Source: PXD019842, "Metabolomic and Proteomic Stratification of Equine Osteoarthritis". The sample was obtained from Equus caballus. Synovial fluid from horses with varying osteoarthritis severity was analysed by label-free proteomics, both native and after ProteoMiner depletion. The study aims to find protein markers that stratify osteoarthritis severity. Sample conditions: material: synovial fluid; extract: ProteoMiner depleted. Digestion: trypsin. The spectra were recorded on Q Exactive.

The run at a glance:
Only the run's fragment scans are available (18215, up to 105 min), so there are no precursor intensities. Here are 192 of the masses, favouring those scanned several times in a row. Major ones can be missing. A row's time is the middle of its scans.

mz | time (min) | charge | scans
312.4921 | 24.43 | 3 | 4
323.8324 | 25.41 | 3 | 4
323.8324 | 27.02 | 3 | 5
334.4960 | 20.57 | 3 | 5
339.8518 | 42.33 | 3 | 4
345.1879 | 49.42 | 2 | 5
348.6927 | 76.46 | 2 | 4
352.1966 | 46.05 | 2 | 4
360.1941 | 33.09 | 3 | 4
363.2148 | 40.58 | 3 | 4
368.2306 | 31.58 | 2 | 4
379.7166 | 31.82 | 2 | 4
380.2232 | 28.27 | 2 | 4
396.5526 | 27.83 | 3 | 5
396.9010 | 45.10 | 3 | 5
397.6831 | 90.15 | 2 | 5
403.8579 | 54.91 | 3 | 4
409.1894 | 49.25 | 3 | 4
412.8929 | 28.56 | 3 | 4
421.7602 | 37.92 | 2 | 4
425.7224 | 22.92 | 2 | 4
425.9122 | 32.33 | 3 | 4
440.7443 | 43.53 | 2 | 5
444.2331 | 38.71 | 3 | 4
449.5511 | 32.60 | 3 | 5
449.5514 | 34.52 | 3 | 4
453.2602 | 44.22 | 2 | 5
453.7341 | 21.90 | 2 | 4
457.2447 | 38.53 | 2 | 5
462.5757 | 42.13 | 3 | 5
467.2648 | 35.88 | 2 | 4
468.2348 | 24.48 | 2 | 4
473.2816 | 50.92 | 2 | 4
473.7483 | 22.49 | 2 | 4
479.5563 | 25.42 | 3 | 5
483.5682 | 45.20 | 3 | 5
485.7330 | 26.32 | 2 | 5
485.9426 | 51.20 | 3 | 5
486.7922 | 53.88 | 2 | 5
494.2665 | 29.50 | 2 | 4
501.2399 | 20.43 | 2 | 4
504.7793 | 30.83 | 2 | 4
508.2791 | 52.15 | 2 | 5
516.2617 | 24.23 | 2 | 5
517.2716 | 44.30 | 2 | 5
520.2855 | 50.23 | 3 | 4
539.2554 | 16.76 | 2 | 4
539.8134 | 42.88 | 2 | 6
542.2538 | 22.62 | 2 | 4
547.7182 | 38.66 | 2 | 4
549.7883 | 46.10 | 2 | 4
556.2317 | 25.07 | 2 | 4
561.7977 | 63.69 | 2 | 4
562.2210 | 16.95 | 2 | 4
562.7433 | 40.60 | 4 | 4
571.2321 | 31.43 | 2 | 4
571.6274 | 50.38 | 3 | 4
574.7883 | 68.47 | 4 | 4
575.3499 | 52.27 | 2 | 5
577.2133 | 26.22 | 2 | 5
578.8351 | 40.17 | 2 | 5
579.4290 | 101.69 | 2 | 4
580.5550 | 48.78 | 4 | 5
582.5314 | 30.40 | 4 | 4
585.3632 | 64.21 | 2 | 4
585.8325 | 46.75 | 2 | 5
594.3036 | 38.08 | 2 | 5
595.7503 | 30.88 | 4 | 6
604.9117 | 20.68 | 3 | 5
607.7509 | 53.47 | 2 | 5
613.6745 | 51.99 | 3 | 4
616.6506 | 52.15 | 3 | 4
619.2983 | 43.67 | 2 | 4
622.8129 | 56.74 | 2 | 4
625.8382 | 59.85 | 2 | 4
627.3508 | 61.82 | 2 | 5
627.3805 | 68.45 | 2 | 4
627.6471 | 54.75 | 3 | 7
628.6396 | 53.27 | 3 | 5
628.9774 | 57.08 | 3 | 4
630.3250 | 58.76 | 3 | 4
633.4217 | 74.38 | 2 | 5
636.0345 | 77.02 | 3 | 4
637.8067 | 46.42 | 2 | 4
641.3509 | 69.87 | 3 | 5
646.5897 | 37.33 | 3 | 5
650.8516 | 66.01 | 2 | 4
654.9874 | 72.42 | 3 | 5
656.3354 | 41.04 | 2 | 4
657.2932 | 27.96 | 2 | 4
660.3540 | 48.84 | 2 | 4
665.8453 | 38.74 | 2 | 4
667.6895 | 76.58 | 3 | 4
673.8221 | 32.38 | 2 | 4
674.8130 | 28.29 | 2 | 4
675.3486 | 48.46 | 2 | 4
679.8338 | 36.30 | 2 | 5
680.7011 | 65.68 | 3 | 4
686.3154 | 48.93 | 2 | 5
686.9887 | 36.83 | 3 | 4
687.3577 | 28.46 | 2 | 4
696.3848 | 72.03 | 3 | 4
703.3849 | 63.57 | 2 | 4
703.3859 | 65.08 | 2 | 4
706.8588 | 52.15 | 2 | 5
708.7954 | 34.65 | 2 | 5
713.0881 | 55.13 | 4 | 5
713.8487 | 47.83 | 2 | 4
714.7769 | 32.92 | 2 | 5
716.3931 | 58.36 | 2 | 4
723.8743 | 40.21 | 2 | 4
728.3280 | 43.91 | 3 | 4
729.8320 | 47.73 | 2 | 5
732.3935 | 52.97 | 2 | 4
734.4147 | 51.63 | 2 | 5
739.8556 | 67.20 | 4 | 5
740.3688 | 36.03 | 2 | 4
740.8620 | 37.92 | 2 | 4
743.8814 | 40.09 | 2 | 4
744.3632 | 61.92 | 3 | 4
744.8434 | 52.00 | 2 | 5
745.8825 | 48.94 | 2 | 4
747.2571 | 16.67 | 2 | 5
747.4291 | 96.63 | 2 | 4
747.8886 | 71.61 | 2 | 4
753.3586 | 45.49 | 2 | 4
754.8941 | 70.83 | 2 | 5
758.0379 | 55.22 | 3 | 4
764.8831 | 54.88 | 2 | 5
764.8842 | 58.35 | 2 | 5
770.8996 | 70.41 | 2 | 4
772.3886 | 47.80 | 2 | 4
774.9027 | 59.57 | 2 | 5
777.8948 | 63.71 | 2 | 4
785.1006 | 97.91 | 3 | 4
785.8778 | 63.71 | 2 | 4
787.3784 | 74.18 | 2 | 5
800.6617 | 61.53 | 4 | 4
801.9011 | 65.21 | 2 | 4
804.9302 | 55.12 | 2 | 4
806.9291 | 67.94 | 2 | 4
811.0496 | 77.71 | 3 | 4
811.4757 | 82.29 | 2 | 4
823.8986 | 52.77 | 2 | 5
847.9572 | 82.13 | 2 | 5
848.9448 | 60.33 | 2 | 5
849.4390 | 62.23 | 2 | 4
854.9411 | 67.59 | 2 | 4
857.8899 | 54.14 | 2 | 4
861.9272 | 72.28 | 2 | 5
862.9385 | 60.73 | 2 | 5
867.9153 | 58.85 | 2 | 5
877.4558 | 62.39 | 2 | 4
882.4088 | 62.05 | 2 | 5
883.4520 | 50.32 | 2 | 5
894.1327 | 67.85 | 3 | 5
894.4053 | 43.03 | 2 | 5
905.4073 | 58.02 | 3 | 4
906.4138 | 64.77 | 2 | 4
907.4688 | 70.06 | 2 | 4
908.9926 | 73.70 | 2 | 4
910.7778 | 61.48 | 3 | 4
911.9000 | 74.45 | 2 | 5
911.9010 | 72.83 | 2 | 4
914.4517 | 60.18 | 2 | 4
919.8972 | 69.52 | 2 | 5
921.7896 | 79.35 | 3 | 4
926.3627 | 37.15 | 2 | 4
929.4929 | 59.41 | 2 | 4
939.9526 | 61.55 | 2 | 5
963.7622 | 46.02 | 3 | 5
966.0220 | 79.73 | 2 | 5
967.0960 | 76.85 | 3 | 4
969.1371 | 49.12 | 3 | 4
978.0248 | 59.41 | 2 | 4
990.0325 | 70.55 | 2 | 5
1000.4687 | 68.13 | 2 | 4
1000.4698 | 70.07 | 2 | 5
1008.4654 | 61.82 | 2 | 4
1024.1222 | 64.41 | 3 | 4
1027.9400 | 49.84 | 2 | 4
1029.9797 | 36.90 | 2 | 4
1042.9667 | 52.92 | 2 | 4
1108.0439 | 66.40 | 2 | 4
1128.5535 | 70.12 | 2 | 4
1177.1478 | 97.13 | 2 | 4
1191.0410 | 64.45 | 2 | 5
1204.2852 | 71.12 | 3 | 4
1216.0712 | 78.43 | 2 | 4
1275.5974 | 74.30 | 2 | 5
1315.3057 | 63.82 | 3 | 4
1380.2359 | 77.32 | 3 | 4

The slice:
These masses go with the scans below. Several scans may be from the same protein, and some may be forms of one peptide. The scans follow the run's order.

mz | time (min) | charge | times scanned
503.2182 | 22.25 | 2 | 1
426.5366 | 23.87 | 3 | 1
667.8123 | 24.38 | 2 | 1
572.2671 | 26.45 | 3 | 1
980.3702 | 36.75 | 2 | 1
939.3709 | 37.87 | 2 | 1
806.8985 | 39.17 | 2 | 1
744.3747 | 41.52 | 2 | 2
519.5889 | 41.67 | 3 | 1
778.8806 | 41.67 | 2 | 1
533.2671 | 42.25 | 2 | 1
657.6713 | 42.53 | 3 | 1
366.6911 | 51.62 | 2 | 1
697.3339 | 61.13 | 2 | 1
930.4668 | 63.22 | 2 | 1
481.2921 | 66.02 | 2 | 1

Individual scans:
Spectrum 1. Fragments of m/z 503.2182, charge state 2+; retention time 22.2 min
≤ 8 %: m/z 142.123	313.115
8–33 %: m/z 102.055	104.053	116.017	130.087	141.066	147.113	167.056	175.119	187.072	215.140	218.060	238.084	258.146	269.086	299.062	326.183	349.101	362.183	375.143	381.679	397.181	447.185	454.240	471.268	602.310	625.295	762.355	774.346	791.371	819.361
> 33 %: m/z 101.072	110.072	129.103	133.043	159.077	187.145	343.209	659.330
Ion assignments: 175.119 [y1 +R] | 343.209 [y3 +PA] | 471.268 [y4 +Q] | 602.310 [y5 +M] | 659.330 [y6 +G] | 819.361 [y7 +C[+57.0215]] | 187.072 [b2 +DA] | 326.183 [y3-NH3] | 454.240 [y4-NH3] | 159.077 [a2] | 349.101 [int. C[+57.0215]GM] | 101.072 [Imm-Q] | 104.053 [Imm-M] | 133.043 [Imm-C(cam)]
What it could be: {"DAC[+57.0215]GMQPAR": 0.99}
From: Cartilage oligomeric matrix protein (COMP, F6U3D3)

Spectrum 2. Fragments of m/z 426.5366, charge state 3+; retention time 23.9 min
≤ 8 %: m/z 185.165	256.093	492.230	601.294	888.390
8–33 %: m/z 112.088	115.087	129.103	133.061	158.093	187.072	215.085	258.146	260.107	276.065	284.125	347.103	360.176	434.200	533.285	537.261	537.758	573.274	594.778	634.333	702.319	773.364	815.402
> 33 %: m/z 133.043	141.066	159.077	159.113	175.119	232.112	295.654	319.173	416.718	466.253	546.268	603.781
Ion assignments: 175.119 [y1 +R] | 319.173 [y3 +GS] | 434.200 [y4 +D] | 295.654 [y5²⁺ +R] | 360.176 [y6²⁺ +E] | 416.718 [y7²⁺ +L] | 466.253 [y8²⁺ +V] | 546.268 [y9²⁺ +C[+57.0215]] | 603.781 [y10²⁺ +D] | 187.072 [b2 +AD] | 347.103 [b3 +C[+57.0215]] | 158.093 [y1-NH3] | 573.274 [y5-NH3] | 702.319 [y6-NH3] | 815.402 [y7-NH3] | 537.261 [y9-H2O²⁺] | 537.758 [y9-NH3²⁺] | 594.778 [y10-H2O²⁺] | 159.077 [a2] | 232.112 [int. C[+57.0215]V-CO] | 260.107 [int. C[+57.0215]V] | 276.065 [int. DC[+57.0215]] | 112.088 [Imm-R-NH3] | 133.043 [Imm-C(cam)]
What it could be: {"ADC[+57.0215]VLERDGSR": 0.99}
From: Cartilage oligomeric matrix protein (COMP, F6U3D3)

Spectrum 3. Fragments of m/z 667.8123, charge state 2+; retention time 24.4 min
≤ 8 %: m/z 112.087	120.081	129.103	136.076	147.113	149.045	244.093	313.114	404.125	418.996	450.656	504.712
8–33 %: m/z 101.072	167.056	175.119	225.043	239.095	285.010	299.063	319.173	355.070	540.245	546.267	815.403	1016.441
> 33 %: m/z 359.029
Ion assignments: 175.119 [y1 +R] | 319.173 [y3 +GS] | 546.267 [y9²⁺] | 244.093 [b2 +[+57.0215]-AD] | 404.125 [b3 +C[+57.0215]] | 1016.441 [b8] | 815.403 [y7-NH3] | 101.072 [a1] | 112.087 [Imm-R-NH3]
What it could be: {"[+57.0215]-ADC[+57.0215]VLERDGSR": 0.35, "other": 0.65}
From: Cartilage oligomeric matrix protein (COMP, F6U3D3), if the peptide is right

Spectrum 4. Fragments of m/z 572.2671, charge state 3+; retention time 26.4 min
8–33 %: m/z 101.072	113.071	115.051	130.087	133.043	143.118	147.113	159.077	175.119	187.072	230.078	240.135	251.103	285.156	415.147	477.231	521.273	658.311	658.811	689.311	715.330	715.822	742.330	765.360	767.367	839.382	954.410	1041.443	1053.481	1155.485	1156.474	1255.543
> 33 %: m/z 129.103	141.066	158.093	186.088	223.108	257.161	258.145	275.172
Ion assignments: 147.113 [y1 +K] | 275.172 [y2 +Q] | 477.231 [y4 +SD] | 689.311 [y6 +PN[+0.9840]] | 521.273 [y9²⁺ +PRV] | 658.311 [y11²⁺ +NC[+57.0215]] | 715.822 [y12²⁺ +D] | 765.360 [y13²⁺ +V] | 186.088 [b2 +NA] | 285.156 [b3 +V] | 129.103 [y1-H2O] | 130.087 [y1-NH3] | 258.145 [y2-NH3] | 158.093 [a2] | 257.161 [a3] | 230.078 [int. DN] | 415.147 [int. PN[+0.9840]SD] | 101.072 [Imm-Q] | 133.043 [Imm-C(cam)] | 658.811 [y11²⁺ M+1]
What it could be: {"NAVDNC[+57.0215]PRVPN[+0.9840]SDQK": 0.98}
From: Cartilage oligomeric matrix protein (COMP, F6U3D3)

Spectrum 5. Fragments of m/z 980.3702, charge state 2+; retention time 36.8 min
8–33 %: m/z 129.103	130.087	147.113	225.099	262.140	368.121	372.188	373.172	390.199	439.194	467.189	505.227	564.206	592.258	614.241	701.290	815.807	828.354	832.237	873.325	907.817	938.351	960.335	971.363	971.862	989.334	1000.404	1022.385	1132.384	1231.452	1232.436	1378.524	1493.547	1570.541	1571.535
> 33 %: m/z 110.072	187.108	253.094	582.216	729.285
Ion assignments: 147.113 [y1 +K] | 262.140 [y2 +D] | 390.199 [y3 +Q] | 505.227 [y4 +D] | 592.258 [y5 +S] | 938.351 [y8 +AC[+57.0215]D] | 1132.384 [y10 +GD[+21.9819]] | 1231.452 [y11 +V] | 1378.524 [y12 +F] | 1493.547 [y13 +D] | 815.807 [y14²⁺ +H] | 873.325 [y15²⁺ +D] | 467.189 [b4] | 582.216 [b5 +D] | 729.285 [b6 +F] | 828.354 [b7 +V] | 1022.385 [b9 +GD[+21.9819]] | 1570.541 [b14] | 129.103 [y1-H2O] | 130.087 [y1-NH3] | 372.188 [y3-H2O] | 373.172 [y3-NH3] | 564.206 [b5-H2O] | 187.108 [a2] | 439.194 [a4] | 701.290 [a6] | 971.363 [precursor-H2O²⁺] | 971.862 [precursor-NH3²⁺] | 225.099 [int. DH-CO] | 253.094 [int. DH] | 368.121 [int. DHD] | 110.072 [Imm-H] | 1571.535 [b14 M+1]
What it could be: {"DVDHDFVGDAC[+57.0215]DSDQDK and a sodium ion in place of a proton (+21.982 Da), position not fixed by the fragments": 0.90}
From: Cartilage oligomeric matrix protein (COMP, F6U3D3)

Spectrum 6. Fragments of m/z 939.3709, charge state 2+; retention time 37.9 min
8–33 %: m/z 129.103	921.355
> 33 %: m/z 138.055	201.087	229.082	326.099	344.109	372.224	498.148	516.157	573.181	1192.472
Ion assignments: 372.224 [y3 +PQK] | 921.355 [y7] | 1192.472 [y10 +GDV] | 229.082 [b2 +[+26.0157]-DS] | 344.109 [b3 +D] | 516.157 [b5 +GD] | 573.181 [b6 +G] | 129.103 [y1-H2O] | 326.099 [b3-H2O] | 498.148 [b5-H2O] | 201.087 [a2]
What it could be: {"[+26.0157]-DSDGDGIGDVC[+57.0215]DNC[+57.0215]PQK": 0.40, "other": 0.60}
From: Cartilage oligomeric matrix protein (COMP, F6U3D3), if the peptide is right

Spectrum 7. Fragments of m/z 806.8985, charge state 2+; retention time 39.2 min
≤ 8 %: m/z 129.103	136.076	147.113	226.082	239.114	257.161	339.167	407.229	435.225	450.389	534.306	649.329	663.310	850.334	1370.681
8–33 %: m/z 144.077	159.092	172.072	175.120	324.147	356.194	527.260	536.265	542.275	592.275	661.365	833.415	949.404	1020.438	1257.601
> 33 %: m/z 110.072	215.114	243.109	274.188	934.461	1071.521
Ion assignments: 175.120 [y1 +R] | 274.188 [y2 +V] | 661.365 [y6] | 833.415 [y8 +GD] | 934.461 [y9 +T] | 1071.521 [y10 +H] | 536.265 [y10²⁺] | 1257.601 [y11 +W] | 1370.681 [y12 +L] | 172.072 [b1 +[+57.0215]-N] | 243.109 [b2 +A] | 356.194 [b3 +L] | 542.275 [b4 +W] | 257.161 [y2-NH3] | 527.260 [y10-H2O²⁺] | 226.082 [b2-NH3] | 339.167 [b3-NH3] | 144.077 [a1] | 215.114 [a2] | 239.114 [int. HT] | 324.147 [int. WH] | 110.072 [Imm-H] | 159.092 [Imm-W]
What it could be: {"[+57.0215]-NALWHTGDTASQVR": 0.85, "other": 0.15}
From: Cartilage oligomeric matrix protein (COMP, F6U3D3)

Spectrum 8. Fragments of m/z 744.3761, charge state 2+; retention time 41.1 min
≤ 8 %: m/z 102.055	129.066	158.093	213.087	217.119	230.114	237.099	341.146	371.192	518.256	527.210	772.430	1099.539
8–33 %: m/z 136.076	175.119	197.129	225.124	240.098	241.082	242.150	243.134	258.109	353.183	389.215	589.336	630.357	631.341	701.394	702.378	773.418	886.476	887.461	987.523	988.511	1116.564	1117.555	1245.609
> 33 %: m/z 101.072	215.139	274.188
Ion assignments: 175.119 [y1 +R] | 274.188 [y2 +V] | 389.215 [y3 +D] | 518.256 [y4 +Q[+0.9840]] | 631.341 [y5 +L] | 702.378 [y6 +A] | 773.418 [y7 +A] | 887.461 [y8 +N] | 988.511 [y9 +T] | 1117.555 [y10 +E] | 1245.609 [y11 +Q] | 243.134 [b2 +EL] | 371.192 [b3 +Q] | 1099.539 [b10] | 158.093 [y1-NH3] | 225.124 [b2-H2O] | 353.183 [b3-H2O] | 102.055 [a1] | 215.139 [a2] | 230.114 [int. QE-CO] | 240.098 [int. QE-H2O] | 242.150 [int. LQ] | 258.109 [int. QE] | 101.072 [Imm-Q]
What it could be: {"ELQETNAALQ[+0.9840]DVR": 0.95}
From: Cartilage oligomeric matrix protein (COMP, F6U3D3)

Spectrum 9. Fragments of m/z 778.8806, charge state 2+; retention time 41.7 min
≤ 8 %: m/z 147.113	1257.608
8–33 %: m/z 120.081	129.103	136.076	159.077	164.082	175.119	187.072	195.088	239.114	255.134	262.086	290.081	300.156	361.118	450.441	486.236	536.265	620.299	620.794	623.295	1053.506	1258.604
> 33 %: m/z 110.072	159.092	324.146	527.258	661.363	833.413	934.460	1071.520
Against scan 7, the neutral mass is about 56.04 Da lighter. Recurring here: that scan's y1, y6, y8, y9, y10, y10²⁺ and y11. Moved by the same mass: that scan's b2 to 187.072, b3 to 300.156, b4 to 486.236.
Ion assignments: 175.119 [y1 +R] | 661.363 [y6] | 833.413 [y8 +GD] | 934.460 [y9 +T] | 1071.520 [y10 +H] | 536.265 [y10²⁺] | 1257.608 [y11 +W] | 187.072 [b2 +N[+0.9840]A] | 300.156 [b3 +L] | 486.236 [b4 +W] | 623.295 [b5 +H] | 1053.506 [y10-H2O] | 527.258 [y10-H2O²⁺] | 620.299 [y11-H2O²⁺] | 620.794 [y11-NH3²⁺] | 159.077 [a2] | 239.114 [int. HT] | 324.146 [int. WH] | 110.072 [Imm-H] | 159.092 [Imm-W] | 1258.604 [y11 M+1]
What it could be: {"N[+0.9840]ALWHTGDTASQVR": 0.98}
From: Cartilage oligomeric matrix protein (COMP, F6U3D3)

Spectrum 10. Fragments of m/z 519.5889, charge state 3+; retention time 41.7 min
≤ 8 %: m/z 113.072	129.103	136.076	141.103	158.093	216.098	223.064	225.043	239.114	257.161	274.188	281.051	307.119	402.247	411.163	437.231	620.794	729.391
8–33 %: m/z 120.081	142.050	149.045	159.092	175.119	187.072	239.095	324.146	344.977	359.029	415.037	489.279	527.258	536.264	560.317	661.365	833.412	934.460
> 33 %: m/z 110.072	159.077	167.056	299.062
Same neutral mass as scan 9, at another charge and at about the same time. Recurring here: that scan's b2, y1, y6, y8, y9 and y10²⁺.
Ion assignments: 175.119 [y1 +R] | 274.188 [y2 +V] | 402.247 [y3 +Q] | 489.279 [y4 +S] | 560.317 [y5 +A] | 661.365 [y6 +T] | 833.412 [y8 +GD] | 934.460 [y9 +T] | 536.264 [y10²⁺ +H] | 187.072 [b2 +N[+0.9840]A] | 158.093 [y1-NH3] | 257.161 [y2-NH3] | 527.258 [y10-H2O²⁺] | 620.794 [y11-NH3²⁺] | 159.077 [a2] | 216.098 [int. SQ] | 239.114 [int. HT] | 324.146 [int. WH] | 411.163 [int. HTGD] | 437.231 [int. LWH] | 110.072 [Imm-H] | 159.092 [Imm-W]
What it could be: {"N[+0.9840]ALWHTGDTASQVR": 0.98}
From: Cartilage oligomeric matrix protein (COMP, F6U3D3)

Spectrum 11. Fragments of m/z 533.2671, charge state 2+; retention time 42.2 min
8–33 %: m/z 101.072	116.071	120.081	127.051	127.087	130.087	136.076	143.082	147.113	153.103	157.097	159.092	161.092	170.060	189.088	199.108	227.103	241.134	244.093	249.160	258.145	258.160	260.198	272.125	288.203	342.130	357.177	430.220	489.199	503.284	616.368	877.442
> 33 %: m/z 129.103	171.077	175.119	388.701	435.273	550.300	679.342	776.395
Ion assignments: 175.119 [y1 +R] | 288.203 [y2 +I] | 435.273 [y3 +F] | 550.300 [y4 +D] | 679.342 [y5 +E] | 776.395 [y6 +P] | 388.701 [y6²⁺] | 877.442 [y7 +T] | 189.088 [b2 +TS] | 430.220 [y7-H2O²⁺] | 171.077 [b2-H2O] | 272.125 [b3-H2O] | 161.092 [a2] | 199.108 [int. TP] | 227.103 [int. PE] | 342.130 [int. PED] | 489.199 [int. PEDF] | 120.081 [Imm-F]
What it could be: {"TSTPEDFIR": 0.99}
From: Talin 1 (TLN1, A0A9L0T6A2)

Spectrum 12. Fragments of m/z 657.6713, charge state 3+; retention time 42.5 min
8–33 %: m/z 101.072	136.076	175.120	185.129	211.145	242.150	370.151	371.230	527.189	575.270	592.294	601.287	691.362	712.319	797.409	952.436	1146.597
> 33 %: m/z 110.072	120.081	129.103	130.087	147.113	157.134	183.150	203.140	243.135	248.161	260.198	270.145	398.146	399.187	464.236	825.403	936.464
Ion assignments: 147.113 [y1 +K] | 248.161 [y2 +T] | 464.236 [y4 +SE] | 592.294 [y5 +Q] | 691.362 [y6 +V] | 936.464 [y9 +GST] | 1146.597 [y11 +PL] | 185.129 [b2 +LA] | 242.150 [b3 +G] | 825.403 [b8] | 129.103 [y1-H2O] | 130.087 [y1-NH3] | 575.270 [y5-NH3] | 157.134 [a2] | 797.409 [a8] | 183.150 [int. PL-CO] | 211.145 [int. PL] | 101.072 [Imm-Q] | 110.072 [Imm-H] | 120.081 [Imm-F]
What it could be: {"LAGQNHGFPLGSTVQSETK": 0.99}
From: a variant or close relative of Guanylate-binding protein 6-like protein (K9K3I0)

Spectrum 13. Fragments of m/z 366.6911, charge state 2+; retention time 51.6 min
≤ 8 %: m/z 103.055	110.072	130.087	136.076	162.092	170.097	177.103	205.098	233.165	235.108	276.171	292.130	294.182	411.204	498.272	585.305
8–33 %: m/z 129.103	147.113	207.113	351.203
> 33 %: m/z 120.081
Ion assignments: none made
What it could be: no confident match

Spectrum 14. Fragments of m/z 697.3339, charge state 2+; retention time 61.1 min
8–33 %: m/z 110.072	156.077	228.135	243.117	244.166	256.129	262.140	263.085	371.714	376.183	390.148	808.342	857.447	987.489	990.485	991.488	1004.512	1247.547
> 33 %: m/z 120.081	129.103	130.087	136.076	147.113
Ion assignments: 147.113 [y1 +K] | 262.140 [y2 +D] | 376.183 [y3 +N] | 371.714 [y6²⁺ +RPI] | 857.447 [y7 +D] | 1004.512 [y8 +F] | 390.148 [b3 +C[+39.9949]FV] | 808.342 [b6 +FDR] | 1247.547 [b10] | 129.103 [y1-H2O] | 130.087 [y1-NH3] | 987.489 [y8-NH3] | 263.085 [a2] | 228.135 [int. IN] | 120.081 [Imm-F]
What it could be: {"C[+39.9949]FVFDRPINDK": 0.70, "other": 0.30}
From: Guanylate-binding protein 6-like protein (K9K3I0), if the peptide is right

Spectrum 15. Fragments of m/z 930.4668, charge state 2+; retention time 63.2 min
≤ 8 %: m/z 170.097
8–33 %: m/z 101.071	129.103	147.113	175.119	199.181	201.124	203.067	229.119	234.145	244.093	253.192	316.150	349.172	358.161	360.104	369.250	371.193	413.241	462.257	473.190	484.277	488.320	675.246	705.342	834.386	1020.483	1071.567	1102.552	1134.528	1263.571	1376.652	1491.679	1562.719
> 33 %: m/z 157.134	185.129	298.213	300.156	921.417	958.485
Ion assignments: 147.113 [y1 +K] | 234.145 [y2 +S] | 349.172 [y3 +D] | 462.257 [y4 +L] | 705.342 [y6 +NE] | 834.386 [y7 +E] | 921.417 [y8 +S] | 1020.483 [y9 +V] | 1134.528 [y10 +N] | 1263.571 [y11 +E] | 1376.652 [y12 +I] | 1491.679 [y13 +D] | 1562.719 [y14 +A] | 185.129 [b2 +AL] | 298.213 [b3 +L] | 369.250 [b4 +A] | 484.277 [b5 +D] | 129.103 [y1-H2O] | 157.134 [a2] | 201.124 [int. DI-CO] | 203.067 [int. DS] | 229.119 [int. DI] | 244.093 [int. EN] | 300.156 [int. LAD] | 316.150 [int. VSE] | 358.161 [int. DIE] | 413.241 [int. LLAD]
What it could be: {"ALLADIENVSENELDSK": 0.99}
From: Guanylate-binding protein 6-like protein (K9K3I0)

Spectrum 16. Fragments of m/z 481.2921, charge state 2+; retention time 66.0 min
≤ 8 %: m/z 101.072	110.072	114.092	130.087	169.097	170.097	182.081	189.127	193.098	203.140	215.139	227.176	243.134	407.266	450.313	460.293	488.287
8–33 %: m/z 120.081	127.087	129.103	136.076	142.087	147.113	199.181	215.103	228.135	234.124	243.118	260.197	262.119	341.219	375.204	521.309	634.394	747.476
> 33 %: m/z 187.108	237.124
Ion assignments: 147.113 [y1 +K] | 260.197 [y2 +L] | 407.266 [y3 +F] | 521.309 [y4 +N] | 634.394 [y5 +I] | 747.476 [y6 +L] | 215.103 [b2 +DV] | 129.103 [y1-H2O] | 130.087 [y1-NH3] | 187.108 [a2] | 199.181 [int. LI-CO] | 227.176 [int. LI] | 228.135 [int. IN] | 234.124 [int. NF-CO] | 262.119 [int. NF] | 341.219 [int. LIN] | 375.204 [int. INF] | 488.287 [int. LINF] | 120.081 [Imm-F]
What it could be: {"DVLINFLK": 0.99}
From: N-acetylneuraminate lyase (NPL, A0A3Q2HF67)

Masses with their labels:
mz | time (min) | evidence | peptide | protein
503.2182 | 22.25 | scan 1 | DAC[+57.0215]GMQPAR | COMP
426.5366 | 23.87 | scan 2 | ADC[+57.0215]VLERDGSR | COMP
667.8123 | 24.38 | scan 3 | [+57.0215]-ADC[+57.0215]VLERDGSR (only a guess) | COMP, if the peptide is right
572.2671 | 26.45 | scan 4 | NAVDNC[+57.0215]PRVPN[+0.9840]SDQK | COMP
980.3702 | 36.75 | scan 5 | DVDHDFVGDAC[+57.0215]DSDQDK and a sodium ion in place of a proton (+21.982 Da), position not fixed by the fragments | COMP
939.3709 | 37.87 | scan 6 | [+26.0157]-DSDGDGIGDVC[+57.0215]DNC[+57.0215]PQK (only a guess) | COMP, if the peptide is right
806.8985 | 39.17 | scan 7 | [+57.0215]-NALWHTGDTASQVR | COMP
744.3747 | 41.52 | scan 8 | ELQETNAALQ[+0.9840]DVR | COMP
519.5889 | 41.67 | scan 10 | N[+0.9840]ALWHTGDTASQVR | COMP
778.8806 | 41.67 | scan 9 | N[+0.9840]ALWHTGDTASQVR | COMP
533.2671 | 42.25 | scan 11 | TSTPEDFIR | TLN1
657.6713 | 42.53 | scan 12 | LAGQNHGFPLGSTVQSETK | a variant or close relative of Guanylate-binding protein 6-like protein (K9K3I0)
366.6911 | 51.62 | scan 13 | no label | -
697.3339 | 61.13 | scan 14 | C[+39.9949]FVFDRPINDK (uncertain) | Guanylate-binding protein 6-like protein (K9K3I0), if the peptide is right
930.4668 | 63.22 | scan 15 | ALLADIENVSENELDSK | Guanylate-binding protein 6-like protein (K9K3I0)
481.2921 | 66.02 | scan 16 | DVLINFLK | NPL

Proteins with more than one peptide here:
- Scans 1, 2, 4, 5, 7, 8, 9 and 10: 6 peptides of Cartilage oligomeric matrix protein (COMP, F6U3D3). These scans cover residues 42-54, 75-83, 245-255, 386-400, 424-440 and 656-669 of its 761 residues. Scans 3 and 6 may belong here too.
- Scans 12 and 15: 2 peptides of Guanylate-binding protein 6-like protein (K9K3I0) or of its close relatives. Scan 14 may belong here too.